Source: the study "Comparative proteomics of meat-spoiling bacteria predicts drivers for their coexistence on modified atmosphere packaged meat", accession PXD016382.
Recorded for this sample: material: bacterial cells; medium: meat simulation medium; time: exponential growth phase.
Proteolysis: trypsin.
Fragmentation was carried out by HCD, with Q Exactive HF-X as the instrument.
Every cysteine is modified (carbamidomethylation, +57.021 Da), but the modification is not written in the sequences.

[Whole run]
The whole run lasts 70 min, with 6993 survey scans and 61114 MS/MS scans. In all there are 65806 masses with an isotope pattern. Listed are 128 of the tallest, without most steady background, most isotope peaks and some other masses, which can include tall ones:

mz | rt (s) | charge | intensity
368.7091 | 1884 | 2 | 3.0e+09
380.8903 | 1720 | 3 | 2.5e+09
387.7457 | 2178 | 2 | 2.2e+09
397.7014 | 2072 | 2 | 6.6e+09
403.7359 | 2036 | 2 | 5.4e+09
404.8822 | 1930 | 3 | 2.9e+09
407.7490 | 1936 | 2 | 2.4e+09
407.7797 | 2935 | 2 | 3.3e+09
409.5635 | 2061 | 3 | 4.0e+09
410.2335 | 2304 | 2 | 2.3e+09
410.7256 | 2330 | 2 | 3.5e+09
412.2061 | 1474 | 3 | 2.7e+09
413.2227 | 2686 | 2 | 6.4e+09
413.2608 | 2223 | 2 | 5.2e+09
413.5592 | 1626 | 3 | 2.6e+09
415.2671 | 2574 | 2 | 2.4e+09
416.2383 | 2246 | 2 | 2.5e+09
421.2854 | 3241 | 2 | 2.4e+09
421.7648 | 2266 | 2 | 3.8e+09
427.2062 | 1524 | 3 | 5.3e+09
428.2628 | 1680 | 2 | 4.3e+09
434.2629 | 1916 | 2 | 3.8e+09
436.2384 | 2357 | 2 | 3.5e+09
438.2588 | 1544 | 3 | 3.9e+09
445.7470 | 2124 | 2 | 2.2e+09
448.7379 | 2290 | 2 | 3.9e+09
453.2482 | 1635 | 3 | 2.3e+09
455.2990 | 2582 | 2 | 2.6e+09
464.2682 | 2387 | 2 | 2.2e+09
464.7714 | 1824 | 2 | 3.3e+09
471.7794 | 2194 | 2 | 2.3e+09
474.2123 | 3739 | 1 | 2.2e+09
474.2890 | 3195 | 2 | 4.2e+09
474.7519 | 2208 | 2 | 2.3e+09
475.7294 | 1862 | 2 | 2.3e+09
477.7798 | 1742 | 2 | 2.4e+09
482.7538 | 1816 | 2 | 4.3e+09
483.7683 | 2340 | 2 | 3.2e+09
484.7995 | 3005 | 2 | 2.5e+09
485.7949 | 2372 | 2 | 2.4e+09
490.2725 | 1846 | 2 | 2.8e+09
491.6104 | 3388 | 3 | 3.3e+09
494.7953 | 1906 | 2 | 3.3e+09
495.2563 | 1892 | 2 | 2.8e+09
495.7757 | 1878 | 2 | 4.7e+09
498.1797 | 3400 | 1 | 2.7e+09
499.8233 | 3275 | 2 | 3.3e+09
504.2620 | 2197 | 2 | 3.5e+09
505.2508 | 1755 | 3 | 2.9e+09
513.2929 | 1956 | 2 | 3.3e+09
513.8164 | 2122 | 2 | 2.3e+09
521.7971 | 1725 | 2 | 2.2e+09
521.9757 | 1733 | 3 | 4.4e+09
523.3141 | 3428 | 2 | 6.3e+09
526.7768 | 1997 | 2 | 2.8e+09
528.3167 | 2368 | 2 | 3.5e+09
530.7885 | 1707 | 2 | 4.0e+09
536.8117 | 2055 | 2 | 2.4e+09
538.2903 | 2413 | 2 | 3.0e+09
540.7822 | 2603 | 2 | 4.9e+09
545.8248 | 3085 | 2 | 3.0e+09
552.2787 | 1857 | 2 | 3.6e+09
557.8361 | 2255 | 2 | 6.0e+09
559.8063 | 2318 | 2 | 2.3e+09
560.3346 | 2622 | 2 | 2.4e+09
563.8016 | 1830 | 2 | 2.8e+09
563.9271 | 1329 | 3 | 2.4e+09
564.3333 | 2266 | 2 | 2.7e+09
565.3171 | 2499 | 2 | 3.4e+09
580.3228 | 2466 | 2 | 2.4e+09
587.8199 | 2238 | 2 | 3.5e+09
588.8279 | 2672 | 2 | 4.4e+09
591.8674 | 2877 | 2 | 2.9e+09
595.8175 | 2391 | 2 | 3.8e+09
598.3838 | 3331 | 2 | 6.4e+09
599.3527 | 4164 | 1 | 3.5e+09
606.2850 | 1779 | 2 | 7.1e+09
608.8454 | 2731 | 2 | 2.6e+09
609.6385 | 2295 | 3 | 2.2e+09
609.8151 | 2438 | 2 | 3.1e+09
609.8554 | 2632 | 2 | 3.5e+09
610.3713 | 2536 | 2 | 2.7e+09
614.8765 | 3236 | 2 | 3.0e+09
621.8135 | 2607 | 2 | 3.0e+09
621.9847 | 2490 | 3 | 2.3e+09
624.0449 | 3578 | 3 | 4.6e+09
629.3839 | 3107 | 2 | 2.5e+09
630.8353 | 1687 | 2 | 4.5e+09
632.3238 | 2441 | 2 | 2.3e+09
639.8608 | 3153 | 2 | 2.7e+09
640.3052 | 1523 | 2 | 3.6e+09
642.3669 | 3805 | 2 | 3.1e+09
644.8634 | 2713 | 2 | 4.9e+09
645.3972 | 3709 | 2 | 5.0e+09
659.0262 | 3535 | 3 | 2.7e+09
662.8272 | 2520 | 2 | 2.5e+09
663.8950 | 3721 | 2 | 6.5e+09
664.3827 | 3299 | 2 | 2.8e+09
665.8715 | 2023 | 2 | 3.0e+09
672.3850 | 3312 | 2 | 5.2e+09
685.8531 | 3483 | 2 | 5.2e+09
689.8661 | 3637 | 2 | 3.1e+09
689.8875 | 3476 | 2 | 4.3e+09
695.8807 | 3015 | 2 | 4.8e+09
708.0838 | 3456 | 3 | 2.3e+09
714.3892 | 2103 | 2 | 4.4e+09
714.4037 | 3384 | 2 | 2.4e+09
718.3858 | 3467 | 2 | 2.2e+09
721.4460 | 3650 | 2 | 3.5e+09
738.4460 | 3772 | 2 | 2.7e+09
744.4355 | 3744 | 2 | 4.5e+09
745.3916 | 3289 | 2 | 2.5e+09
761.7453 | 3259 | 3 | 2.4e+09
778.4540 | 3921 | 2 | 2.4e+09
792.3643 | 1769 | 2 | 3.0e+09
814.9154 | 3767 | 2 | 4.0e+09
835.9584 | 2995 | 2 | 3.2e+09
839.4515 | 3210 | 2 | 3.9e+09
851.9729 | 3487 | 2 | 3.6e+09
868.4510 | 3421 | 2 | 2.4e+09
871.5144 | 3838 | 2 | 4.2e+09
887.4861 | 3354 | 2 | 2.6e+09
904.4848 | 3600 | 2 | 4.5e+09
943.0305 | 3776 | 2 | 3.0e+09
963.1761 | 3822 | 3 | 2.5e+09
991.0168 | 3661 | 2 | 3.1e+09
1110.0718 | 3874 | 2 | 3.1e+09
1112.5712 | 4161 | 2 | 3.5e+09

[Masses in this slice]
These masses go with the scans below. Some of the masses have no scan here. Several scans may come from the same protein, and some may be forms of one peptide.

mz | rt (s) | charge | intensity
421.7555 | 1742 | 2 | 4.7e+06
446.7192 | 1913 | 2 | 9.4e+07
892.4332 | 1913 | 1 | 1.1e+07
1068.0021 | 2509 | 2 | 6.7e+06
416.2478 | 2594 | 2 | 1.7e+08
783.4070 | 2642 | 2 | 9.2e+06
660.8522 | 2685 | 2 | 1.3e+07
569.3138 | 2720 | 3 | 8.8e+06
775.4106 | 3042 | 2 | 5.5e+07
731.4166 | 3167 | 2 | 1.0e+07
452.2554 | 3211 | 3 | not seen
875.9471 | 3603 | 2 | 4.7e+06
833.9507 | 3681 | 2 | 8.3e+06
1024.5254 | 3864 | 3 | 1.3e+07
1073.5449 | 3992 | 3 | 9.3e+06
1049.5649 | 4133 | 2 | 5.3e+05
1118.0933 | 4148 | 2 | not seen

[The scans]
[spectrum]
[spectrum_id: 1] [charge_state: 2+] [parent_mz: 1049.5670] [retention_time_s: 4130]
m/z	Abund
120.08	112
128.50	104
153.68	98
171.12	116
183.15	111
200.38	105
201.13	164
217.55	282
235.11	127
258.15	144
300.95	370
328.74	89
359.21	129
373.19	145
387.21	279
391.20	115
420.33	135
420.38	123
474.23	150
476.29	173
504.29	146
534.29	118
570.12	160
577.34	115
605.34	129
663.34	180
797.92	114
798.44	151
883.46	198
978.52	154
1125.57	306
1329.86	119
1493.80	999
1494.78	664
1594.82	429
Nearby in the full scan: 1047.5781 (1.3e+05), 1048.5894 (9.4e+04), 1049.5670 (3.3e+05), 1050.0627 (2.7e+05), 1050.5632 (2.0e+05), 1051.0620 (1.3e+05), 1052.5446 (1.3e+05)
Assignments:
* 534.29 = y6
* 663.34 = y7 +E
* 978.52 = y10 +MAI
* 1125.57 = y11 +F
* 1493.80 = y15
* 1594.82 = y16 +T
* 797.92 = y16(2+)
* 171.12 = b2 +GI
* 258.15 = b3 +S
* 504.29 = b5 +FV
* 605.34 = b6 +T
* 387.21 = b4-18
* 476.29 = a5
* 577.34 = a6
* 120.08 = imm(F)
Rank 1: GISFVTPTGIFMAIEGGSSVK [good, 90%]
Source protein: Threonine/serine exporter (CKN69_04910, A0A2R8A3T7)

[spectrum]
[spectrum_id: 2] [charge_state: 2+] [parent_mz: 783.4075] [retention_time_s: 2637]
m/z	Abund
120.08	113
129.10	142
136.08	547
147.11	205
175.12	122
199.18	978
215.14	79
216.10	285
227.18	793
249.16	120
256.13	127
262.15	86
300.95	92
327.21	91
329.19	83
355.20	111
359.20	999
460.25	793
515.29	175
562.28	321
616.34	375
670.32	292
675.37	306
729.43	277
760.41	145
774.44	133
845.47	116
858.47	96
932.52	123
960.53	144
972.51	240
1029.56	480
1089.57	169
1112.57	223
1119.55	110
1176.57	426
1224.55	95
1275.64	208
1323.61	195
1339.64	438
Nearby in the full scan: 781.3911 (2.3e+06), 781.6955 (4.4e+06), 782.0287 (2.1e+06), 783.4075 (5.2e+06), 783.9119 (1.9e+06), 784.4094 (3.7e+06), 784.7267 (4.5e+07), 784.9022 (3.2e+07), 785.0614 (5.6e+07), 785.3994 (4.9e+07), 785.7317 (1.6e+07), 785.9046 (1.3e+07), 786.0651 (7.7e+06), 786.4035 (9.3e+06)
Assignments:
* 147.11 = y1 +K
* 262.15 = y2 +D
* 359.20 = y3 +P
* 460.25 = y4 +T
* 616.34 = y6 +GV
* 729.43 = y7 +L
* 858.47 = y8 +E
* 972.51 = y9 +N
* 1119.55 = y10 +M(+15.99)
* 1176.57 = y11 +G
* 1339.64 = y12 +Y
* 670.32 = y12(2+)
* 227.18 = b2 +IL
* 129.10 = y1-18
* 1112.57 = y11-64
* 1275.64 = y12-64
* 199.18 = a2
* 355.20 = internal GVTP
* 136.08 = imm(Y)
Rank 1: ILYGM(+15.99)NELGVTPDK [firm, 99%]
Source protein: DNA gyrase subunit A (gyrA, A0A2R8A4Q2)

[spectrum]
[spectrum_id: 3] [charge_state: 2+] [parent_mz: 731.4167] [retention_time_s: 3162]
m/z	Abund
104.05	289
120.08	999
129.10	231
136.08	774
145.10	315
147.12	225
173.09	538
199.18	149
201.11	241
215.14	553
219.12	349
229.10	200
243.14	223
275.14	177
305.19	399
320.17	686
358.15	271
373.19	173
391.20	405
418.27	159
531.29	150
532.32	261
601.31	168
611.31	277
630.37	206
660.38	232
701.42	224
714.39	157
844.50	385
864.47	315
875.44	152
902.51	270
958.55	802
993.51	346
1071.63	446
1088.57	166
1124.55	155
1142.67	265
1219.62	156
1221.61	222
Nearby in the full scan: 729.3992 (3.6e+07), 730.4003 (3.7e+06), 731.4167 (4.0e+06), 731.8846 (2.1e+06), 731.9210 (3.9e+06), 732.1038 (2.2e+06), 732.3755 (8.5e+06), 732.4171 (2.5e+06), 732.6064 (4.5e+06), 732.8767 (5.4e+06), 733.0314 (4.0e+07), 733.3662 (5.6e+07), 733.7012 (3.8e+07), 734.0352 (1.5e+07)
Assignments:
* 147.12 = y1 +K
* 305.19 = y3 +GT
* 418.27 = y4 +I
* 532.32 = y5 +N
* 660.38 = y6 +Q
* 844.50 = y8 +IA
* 958.55 = y9 +N
* 1071.63 = y10 +L
* 1142.67 = y11 +A
* 173.09 = b2 +TA
* 320.17 = b3 +F
* 391.20 = b4 +A
* 129.10 = y1-18
* 373.19 = b4-18
* 601.31 = b6-17
* 714.39 = b7-17
* 145.10 = a2
* 219.12 = internal AF
* 120.08 = imm(F)
Rank 1: TAFALNIAQNIGTK [firm, 99%]
Source protein: Replicative DNA helicase (CKN69_02560, A0A5F0MY62)
Probably mixed in: ELPMEYAVELNR, charge 2, m/z 732.38; its peaks: b2 243.14, y4 531.29, y5 630.37, y7 864.47, y8 993.51, y9 1124.55, y10 1221.61

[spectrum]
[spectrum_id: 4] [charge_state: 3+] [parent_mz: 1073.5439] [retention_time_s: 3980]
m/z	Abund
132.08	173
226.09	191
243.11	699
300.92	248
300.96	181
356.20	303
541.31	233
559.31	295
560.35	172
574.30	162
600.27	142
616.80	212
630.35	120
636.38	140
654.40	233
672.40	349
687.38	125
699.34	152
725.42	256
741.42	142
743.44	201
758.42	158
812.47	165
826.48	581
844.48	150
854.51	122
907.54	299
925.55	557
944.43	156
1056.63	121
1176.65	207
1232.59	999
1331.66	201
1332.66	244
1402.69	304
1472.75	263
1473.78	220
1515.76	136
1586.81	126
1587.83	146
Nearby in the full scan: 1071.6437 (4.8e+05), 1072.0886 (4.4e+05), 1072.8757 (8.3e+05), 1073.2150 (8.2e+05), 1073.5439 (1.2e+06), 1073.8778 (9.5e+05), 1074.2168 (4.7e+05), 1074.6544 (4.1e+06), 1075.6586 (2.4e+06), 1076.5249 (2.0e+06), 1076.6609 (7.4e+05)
Assignments:
* 1232.59 = y11
* 616.80 = y11(2+)
* 1331.66 = y12 +V
* 1402.69 = y13 +A
* 1586.81 = y15 +AI
* 243.11 = b2 +NQ
* 356.20 = b3 +L
* 600.27 = b5 +ED
* 699.34 = b6 +V
* 944.43 = b9 +GGM
* 226.09 = b2-17
* 574.30 = internal PYLAE
* 687.38 = internal PYLAEL
* 1332.66 = y12+i
Rank 1: NQLEDVGGMPYLAELAIAVPTAANMEHYAK with an M+2 precursor [good, 90%]
Source protein: Replicative DNA helicase (CKN69_02560, A0A5F0MY62)

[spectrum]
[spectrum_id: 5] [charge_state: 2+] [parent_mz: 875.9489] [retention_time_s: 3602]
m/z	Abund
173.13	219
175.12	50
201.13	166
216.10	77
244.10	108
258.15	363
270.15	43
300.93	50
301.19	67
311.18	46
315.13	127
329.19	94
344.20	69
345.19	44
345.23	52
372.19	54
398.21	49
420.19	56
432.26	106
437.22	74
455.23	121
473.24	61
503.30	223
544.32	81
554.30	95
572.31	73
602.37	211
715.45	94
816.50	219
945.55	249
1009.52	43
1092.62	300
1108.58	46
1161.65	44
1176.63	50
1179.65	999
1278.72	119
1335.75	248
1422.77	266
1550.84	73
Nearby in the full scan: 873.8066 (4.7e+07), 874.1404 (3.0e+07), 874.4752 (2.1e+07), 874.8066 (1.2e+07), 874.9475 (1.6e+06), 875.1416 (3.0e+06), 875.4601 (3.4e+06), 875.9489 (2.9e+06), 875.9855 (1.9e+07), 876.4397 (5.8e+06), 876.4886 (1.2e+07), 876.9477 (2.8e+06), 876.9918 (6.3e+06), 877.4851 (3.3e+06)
Assignments: -
Rank 1: unidentified

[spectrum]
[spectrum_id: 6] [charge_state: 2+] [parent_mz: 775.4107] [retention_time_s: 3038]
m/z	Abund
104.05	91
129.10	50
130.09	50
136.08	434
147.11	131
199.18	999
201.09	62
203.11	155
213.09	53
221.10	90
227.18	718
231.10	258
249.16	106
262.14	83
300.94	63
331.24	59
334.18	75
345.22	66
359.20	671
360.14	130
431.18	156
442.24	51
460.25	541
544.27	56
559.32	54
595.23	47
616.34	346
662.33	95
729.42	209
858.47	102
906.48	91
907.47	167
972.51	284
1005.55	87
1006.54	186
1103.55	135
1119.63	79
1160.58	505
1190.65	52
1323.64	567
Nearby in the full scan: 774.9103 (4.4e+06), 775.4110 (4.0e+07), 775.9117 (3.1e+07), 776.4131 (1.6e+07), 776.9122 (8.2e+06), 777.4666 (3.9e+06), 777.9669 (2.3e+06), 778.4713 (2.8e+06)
Relative to scan 2, the neutral mass is about 15.99 Da lighter. Recurring here: scan 2's y1, y2, y3, y4, y6, y7, y8 and y9. Moved by the same mass, divided by the ion's charge: that scan's y10 to 1103.55, y11 to 1160.58, y12 to 1323.64, y12(2+) to 662.33.
Assignments:
* 147.11 = y1 +K
* 262.14 = y2 +D
* 359.20 = y3 +P
* 460.25 = y4 +T
* 559.32 = y5 +V
* 616.34 = y6 +G
* 729.42 = y7 +L
* 858.47 = y8 +E
* 972.51 = y9 +N
* 1103.55 = y10 +M
* 1160.58 = y11 +G
* 1323.64 = y12 +Y
* 662.33 = y12(2+)
* 227.18 = b2 +IL
* 129.10 = y1-18
* 130.09 = y1-17
* 442.24 = y4-18
* 199.18 = a2
* 213.09 = internal PD
* 221.10 = internal YG
* 334.18 = internal LYG
* 104.05 = imm(M)
* 136.08 = imm(Y)
Rank 1: ILYGMNELGVTPDK [firm, 99%]
Source protein: DNA gyrase subunit A (gyrA, A0A2R8A4Q2)
Probably mixed in: TEEALVNQDAFALK, charge 2, m/z 774.91; its peaks: b2 231.10, y3 331.24, b3 360.14, b4 431.18, b5 544.27, y8 906.48, y9 1005.55

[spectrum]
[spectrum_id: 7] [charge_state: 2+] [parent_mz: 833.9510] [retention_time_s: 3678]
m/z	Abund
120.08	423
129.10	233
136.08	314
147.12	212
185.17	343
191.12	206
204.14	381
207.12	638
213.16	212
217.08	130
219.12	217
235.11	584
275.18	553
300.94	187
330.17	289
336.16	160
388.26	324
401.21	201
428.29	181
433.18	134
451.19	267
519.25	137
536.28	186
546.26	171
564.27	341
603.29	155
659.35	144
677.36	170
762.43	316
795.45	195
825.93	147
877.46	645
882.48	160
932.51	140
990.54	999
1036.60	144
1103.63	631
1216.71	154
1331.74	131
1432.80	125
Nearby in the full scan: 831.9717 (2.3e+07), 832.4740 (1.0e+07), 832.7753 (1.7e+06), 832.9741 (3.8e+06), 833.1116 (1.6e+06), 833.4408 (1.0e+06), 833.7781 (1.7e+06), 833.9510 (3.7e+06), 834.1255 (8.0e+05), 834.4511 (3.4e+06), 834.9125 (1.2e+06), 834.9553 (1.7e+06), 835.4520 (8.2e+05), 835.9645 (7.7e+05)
Assignments:
* 147.12 = y1 +K
* 204.14 = y2 +G
* 275.18 = y3 +A
* 388.26 = y4 +L
* 762.43 = y7 +TCL
* 877.46 = y8 +D
* 990.54 = y9 +L
* 1103.63 = y10 +L
* 1216.71 = y11 +L
* 1331.74 = y12 +D
* 1432.80 = y13 +T
* 235.11 = b2 +AY
* 336.16 = b3 +T
* 451.19 = b4 +D
* 564.27 = b5 +L
* 677.36 = b6 +L
* 129.10 = y1-18
* 433.18 = b4-18
* 546.26 = b5-18
* 659.35 = b6-18
* 207.12 = a2
* 536.28 = a5
* 217.08 = internal TD
* 330.17 = internal TDL
* 136.08 = imm(Y)
Rank 1: AYTDLLLDTCLLAGK [firm, 99%]
Source protein: Threonine/serine exporter (CKN69_04910, A0A2R8A3T7)

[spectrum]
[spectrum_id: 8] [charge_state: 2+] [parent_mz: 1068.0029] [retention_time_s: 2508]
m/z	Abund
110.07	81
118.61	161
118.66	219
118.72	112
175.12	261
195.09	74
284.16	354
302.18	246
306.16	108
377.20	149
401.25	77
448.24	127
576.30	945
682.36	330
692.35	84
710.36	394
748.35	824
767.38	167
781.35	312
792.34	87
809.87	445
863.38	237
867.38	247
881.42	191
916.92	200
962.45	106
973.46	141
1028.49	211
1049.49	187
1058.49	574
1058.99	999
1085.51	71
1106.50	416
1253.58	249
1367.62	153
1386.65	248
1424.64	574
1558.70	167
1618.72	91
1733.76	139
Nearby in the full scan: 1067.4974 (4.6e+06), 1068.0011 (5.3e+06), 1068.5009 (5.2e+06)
Assignments:
* 175.12 = y1 +R
* 306.16 = y2 +M
* 377.20 = y3 +A
* 448.24 = y4 +A
* 576.30 = y6 +GA
* 748.35 = y8 +GD
* 863.38 = y9 +D
* 962.45 = y10 +V
* 1049.49 = y11 +S
* 1106.50 = y12 +G
* 1253.58 = y13 +F
* 1367.62 = y14 +N
* 1424.64 = y15 +G
* 781.35 = y16(2+) +H
* 1618.72 = y17 +G
* 809.87 = y17(2+)
* 1733.76 = y18 +D
* 867.38 = y18(2+)
* 916.92 = y19(2+) +V
* 973.46 = y20(2+) +L
* 302.18 = b3 +STL
* 401.25 = b4 +V
* 710.36 = b7 +DGH
* 767.38 = b8 +G
* 881.42 = b9 +N
* 1028.49 = b10 +F
* 1386.65 = b14
* 1558.70 = b16 +GD
* 284.16 = b3-18
* 692.35 = b7-18
* 682.36 = a7
* 1058.49 = precursor-18(2+)
* 1058.99 = precursor-17(2+)
* 195.09 = internal GH
* 110.07 = imm(H)
Rank 1: STLVDGHGNFGSVDGDGAAAMR with an M+1 precursor [firm, 99%]
Source protein: DNA gyrase subunit A (gyrA, A0A2R8A4Q2)

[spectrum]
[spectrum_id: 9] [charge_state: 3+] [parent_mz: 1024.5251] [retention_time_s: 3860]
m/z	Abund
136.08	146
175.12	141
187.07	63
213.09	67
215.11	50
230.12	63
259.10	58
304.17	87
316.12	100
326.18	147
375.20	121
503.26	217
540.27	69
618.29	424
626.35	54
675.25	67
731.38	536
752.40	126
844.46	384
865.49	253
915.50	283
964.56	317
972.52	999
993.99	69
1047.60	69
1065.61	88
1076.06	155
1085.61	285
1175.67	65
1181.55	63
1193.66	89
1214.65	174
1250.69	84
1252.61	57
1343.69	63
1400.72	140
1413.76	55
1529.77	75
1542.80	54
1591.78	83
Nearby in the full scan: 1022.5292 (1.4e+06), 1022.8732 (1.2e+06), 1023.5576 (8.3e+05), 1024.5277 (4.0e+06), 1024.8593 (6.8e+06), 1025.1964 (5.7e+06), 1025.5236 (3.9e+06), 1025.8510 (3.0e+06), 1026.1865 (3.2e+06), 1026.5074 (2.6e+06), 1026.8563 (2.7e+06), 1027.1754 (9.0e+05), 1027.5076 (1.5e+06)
Assignments:
* 175.12 = y1 +R
* 304.17 = y2 +E
* 375.20 = y3 +A
* 503.26 = y4 +Q
* 618.29 = y5 +D
* 731.38 = y6 +L
* 844.46 = y7 +I
* 915.50 = y8 +A
* 972.52 = y9 +G
* 1085.61 = y10 +L
* 1214.65 = y11 +E
* 1343.69 = y12 +E
* 1400.72 = y13 +G
* 1529.77 = y14 +E
* 752.40 = b7
* 865.49 = b8 +I
* 964.56 = b9 +V
* 1065.61 = b10 +T
* 1193.66 = b11 +Q
* 1250.69 = b12 +G
* 1413.76 = b13 +Y
* 1542.80 = b14 +E
* 993.99 = b18(2+)
* 1047.60 = b10-18
* 1175.67 = b11-18
* 187.07 = internal EG
* 230.12 = internal TQ
* 259.10 = internal EE
* 316.12 = internal EEG
* 136.08 = imm(Y)
Rank 1: LIHTATDIVTQGYEEGEELGAILDQAER [firm, 99%]
Source protein: Replicative DNA helicase (CKN69_02560, A0A5F0MY62)

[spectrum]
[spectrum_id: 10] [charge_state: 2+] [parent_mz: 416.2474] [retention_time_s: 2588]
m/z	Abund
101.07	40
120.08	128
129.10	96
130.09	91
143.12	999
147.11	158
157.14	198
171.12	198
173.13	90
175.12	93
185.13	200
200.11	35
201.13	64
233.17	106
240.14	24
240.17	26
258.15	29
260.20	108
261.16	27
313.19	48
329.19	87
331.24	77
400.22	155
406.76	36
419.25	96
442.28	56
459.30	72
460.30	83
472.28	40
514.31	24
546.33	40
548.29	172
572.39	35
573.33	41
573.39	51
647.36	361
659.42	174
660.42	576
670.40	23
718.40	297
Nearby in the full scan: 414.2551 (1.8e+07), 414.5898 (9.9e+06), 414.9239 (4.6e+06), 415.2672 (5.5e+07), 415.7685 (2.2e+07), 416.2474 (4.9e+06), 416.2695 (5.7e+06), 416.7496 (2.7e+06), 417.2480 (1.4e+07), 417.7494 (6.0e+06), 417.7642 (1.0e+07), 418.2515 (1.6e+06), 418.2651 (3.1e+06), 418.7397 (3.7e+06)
Assignments:
* 175.12 = y1 +R
* 419.25 = y3 +ML
* 548.29 = y4 +E
* 647.36 = y5 +V
* 718.40 = y6 +A
* 185.13 = b2 +IA
* 157.14 = a2
Rank 1: IAVEMLR [firm, 99%]
Source protein: DNA gyrase subunit A (gyrA, A0A2R8A4Q2)

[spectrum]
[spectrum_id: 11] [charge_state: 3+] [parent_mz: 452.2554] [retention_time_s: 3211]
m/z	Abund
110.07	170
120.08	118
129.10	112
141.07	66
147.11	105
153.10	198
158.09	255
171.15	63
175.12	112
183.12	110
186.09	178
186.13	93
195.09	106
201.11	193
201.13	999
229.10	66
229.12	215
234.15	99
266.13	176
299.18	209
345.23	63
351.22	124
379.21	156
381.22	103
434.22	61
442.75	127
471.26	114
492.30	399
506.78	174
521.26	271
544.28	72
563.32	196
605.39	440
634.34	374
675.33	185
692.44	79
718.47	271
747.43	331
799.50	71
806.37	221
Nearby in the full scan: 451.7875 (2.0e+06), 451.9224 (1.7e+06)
Assignments:
* 175.12 = y1 +R
* 434.22 = y4 +GMA
* 521.26 = y5 +S
* 634.34 = y6 +L
* 747.43 = y7 +L
* 442.75 = y8(2+) +H
* 471.26 = y9(2+) +G
* 506.78 = y10(2+) +A
* 563.32 = y11(2+) +L
* 229.12 = b2 +DL
* 158.09 = y1-17
* 201.13 = a2
* 195.09 = internal GH
* 266.13 = internal AGH
* 379.21 = internal LAGH
* 110.07 = imm(H)
Rank 1: DLLAGHLLSGMAR with an M+1 precursor [firm, 99%]
Source protein: Threonine/serine exporter (CKN69_04910, A0A2R8A3T7)

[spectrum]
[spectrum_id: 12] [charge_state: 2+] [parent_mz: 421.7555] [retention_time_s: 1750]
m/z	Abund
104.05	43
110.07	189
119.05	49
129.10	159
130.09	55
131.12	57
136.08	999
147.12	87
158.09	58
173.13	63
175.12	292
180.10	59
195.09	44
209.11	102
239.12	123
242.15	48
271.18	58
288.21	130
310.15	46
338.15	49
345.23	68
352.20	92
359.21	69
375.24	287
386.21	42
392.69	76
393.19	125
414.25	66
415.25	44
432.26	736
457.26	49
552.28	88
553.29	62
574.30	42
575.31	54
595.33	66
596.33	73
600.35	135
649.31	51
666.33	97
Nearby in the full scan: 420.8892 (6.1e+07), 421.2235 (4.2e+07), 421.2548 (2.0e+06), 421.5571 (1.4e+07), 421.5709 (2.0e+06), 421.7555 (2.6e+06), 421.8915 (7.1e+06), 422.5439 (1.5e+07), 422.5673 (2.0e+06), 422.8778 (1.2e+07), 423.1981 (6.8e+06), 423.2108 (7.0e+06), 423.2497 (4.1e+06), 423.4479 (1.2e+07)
Assignments: -
Rank 1: no reliable match

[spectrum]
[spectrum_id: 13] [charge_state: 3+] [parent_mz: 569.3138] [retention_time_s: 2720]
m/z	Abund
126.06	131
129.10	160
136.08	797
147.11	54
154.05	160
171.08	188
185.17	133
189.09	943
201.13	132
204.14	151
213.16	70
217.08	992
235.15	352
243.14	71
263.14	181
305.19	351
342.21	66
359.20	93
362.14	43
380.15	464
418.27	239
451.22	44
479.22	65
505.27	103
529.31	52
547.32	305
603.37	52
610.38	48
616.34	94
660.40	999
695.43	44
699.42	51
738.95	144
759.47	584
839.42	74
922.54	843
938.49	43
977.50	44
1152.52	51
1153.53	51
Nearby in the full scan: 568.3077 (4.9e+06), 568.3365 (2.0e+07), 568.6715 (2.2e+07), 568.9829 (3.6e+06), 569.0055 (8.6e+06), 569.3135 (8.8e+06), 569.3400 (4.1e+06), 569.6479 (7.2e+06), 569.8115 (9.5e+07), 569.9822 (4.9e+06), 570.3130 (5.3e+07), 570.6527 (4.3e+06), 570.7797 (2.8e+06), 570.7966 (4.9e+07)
Against scan 6, the neutral mass is about 156.11 Da heavier. The peaks in common include scan 6's y1, y3 and y6.
Assignments:
* 147.11 = y1 +K
* 359.20 = y3 +PD
* 616.34 = y6 +GVT
* 603.37 = b5
* 977.50 = b8 +MNE
* 129.10 = y1-18
* 136.08 = imm(Y)
Rank 1: RILYGMNELGVTPDK [good, 90%]
Source protein: DNA gyrase subunit A (gyrA, A0A2R8A4Q2)
Probably mixed in: SEYVLEITGK, charge 2, m/z 569.81; its peaks: y2 204.14, b2 217.08, y3 305.19, b3 380.15, y4 418.27, b4 479.22, y5 547.32, y6 660.40, y7 759.47, y8 922.54

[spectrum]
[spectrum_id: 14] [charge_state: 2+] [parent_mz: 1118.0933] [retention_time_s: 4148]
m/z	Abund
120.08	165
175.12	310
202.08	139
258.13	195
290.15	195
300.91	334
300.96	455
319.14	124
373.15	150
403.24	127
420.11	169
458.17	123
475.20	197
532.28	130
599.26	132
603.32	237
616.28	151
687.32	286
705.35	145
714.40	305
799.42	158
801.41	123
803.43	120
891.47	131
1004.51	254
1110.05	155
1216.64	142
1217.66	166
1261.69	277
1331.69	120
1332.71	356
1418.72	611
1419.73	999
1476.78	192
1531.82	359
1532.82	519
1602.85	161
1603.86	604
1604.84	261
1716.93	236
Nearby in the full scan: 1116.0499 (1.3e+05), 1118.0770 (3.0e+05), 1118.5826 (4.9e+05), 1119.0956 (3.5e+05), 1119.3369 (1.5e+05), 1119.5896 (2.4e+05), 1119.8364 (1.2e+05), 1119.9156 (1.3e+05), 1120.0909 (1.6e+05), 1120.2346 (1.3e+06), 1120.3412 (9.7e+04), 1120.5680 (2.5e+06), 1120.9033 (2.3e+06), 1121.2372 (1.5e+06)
Assignments:
* 175.12 = y1 +R
* 290.15 = y2 +D
* 403.24 = y3 +I
* 532.28 = y4 +E
* 603.32 = y5 +A
* 803.43 = y7 +SI
* 1004.51 = y9 +NS
* 1331.69 = y12 +DVL
* 1418.72 = y13 +S
* 1531.82 = y14 +I
* 1602.85 = y15 +A
* 202.08 = b2 +NS
* 373.15 = b4 +NG
* 616.28 = b6-17
* 687.32 = b7-17
* 799.42 = b8-18
* 319.14 = internal NGF
* 120.08 = imm(F)
* 1419.73 = y13+i
* 1532.82 = y14+i
Rank 1: NSNGFLAISDVLNSSIAEIDR [good, 90%]
Source protein: Replicative DNA helicase (CKN69_02560, A0A5F0MY62)

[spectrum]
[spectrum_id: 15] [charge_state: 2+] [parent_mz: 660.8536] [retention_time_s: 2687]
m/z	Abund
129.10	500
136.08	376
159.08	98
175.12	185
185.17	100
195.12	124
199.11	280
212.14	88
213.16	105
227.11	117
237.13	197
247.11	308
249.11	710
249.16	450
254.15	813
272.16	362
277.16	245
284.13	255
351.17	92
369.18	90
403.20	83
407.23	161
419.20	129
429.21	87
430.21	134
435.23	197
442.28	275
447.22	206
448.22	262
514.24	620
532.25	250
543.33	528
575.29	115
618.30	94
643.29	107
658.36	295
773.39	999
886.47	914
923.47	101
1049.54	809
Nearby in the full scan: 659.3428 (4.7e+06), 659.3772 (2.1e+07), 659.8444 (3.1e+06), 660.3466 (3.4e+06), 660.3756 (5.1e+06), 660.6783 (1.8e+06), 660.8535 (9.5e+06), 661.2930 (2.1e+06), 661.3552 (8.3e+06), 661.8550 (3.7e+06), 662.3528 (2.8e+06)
Assignments:
* 175.12 = y1 +R
* 442.28 = y4 +PGI
* 543.33 = y5 +T
* 658.36 = y6 +D
* 773.39 = y7 +D
* 886.47 = y8 +I
* 1049.54 = y9 +Y
* 159.08 = b2 +AS
* 272.16 = b3 +I
* 435.23 = b4 +Y
* 254.15 = b3-18
* 407.23 = a4
* 199.11 = internal TP
* 249.16 = internal IY-28
* 277.16 = internal IY
* 136.08 = imm(Y)
Rank 1: ASIYIDDTPGIR [firm, 99%]
Source protein: Replicative DNA helicase (CKN69_02560, A0A5F0MY62)

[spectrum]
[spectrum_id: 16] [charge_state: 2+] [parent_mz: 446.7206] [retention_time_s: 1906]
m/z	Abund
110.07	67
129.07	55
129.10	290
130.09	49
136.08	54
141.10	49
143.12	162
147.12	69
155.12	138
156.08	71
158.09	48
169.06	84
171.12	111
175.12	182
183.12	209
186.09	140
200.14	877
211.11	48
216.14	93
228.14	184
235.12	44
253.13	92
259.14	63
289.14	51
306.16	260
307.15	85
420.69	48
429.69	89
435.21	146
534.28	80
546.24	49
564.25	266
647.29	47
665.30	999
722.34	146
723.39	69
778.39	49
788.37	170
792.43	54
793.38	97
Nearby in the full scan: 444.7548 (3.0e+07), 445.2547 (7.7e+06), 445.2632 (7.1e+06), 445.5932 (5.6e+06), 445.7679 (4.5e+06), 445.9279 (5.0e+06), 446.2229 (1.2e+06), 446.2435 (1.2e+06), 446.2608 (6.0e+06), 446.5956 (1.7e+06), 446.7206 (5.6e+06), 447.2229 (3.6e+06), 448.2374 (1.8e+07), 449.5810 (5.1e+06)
Assignments:
* 175.12 = y1 +R
* 306.16 = y2 +M
* 435.21 = y3 +E
* 564.25 = y4 +E
* 665.30 = y5 +T
* 778.39 = y6 +L
* 228.14 = b2 +NL
* 158.09 = y1-17
* 289.14 = y2-17
* 546.24 = y4-18
* 647.29 = y5-18
* 211.11 = b2-17
* 200.14 = a2
Rank 1: NLTEEMR [firm, 99%]
Source protein: DNA gyrase subunit A (gyrA, A0A2R8A4Q2)

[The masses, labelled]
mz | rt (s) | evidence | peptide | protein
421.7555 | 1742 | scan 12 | not assigned | -
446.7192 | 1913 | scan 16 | NLTEEMR | gyrA
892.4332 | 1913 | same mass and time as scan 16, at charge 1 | NLTEEMR | gyrA
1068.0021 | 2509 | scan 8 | STLVDGHGNFGSVDGDGAAAMR with an M+1 precursor | gyrA
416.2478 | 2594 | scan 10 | IAVEMLR | gyrA
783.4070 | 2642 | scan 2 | ILYGM(+15.99)NELGVTPDK | gyrA
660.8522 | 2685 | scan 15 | ASIYIDDTPGIR | Replicative DNA helicase (A0A5F0MY62)
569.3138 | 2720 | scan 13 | RILYGMNELGVTPDK | gyrA
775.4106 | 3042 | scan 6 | ILYGMNELGVTPDK | gyrA
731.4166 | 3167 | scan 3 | TAFALNIAQNIGTK | Replicative DNA helicase (A0A5F0MY62)
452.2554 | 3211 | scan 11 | DLLAGHLLSGMAR with an M+1 precursor | Threonine/serine exporter (A0A2R8A3T7)
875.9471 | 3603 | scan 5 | not assigned | -
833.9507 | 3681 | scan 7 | AYTDLLLDTCLLAGK | Threonine/serine exporter (A0A2R8A3T7)
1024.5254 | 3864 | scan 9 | LIHTATDIVTQGYEEGEELGAILDQAER | Replicative DNA helicase (A0A5F0MY62)
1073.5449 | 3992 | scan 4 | NQLEDVGGMPYLAELAIAVPTAANMEHYAK with an M+2 precursor | Replicative DNA helicase (A0A5F0MY62)
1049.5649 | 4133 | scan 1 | GISFVTPTGIFMAIEGGSSVK | Threonine/serine exporter (A0A2R8A3T7)
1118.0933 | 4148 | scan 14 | NSNGFLAISDVLNSSIAEIDR | Replicative DNA helicase (A0A5F0MY62)

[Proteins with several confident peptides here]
- Scans 1, 7 and 11: 3 peptides of Threonine/serine exporter (CKN69_04910, A0A2R8A3T7). These scans cover residues 4-18, 46-66 and 215-227 of its 250 residues.
- Scans 2, 6, 8, 10, 13 and 16: 5 peptides of DNA gyrase subunit A (gyrA, A0A2R8A4Q2). These scans cover residues 13-19, 48-62, 101-122 and 131-137 of its 828 residues.
- Scans 3, 4, 9, 14 and 15: 5 peptides of Replicative DNA helicase (CKN69_02560, A0A5F0MY62). These scans cover residues 78-107, 118-145, 155-175, 217-230 and 286-297 of its 460 residues.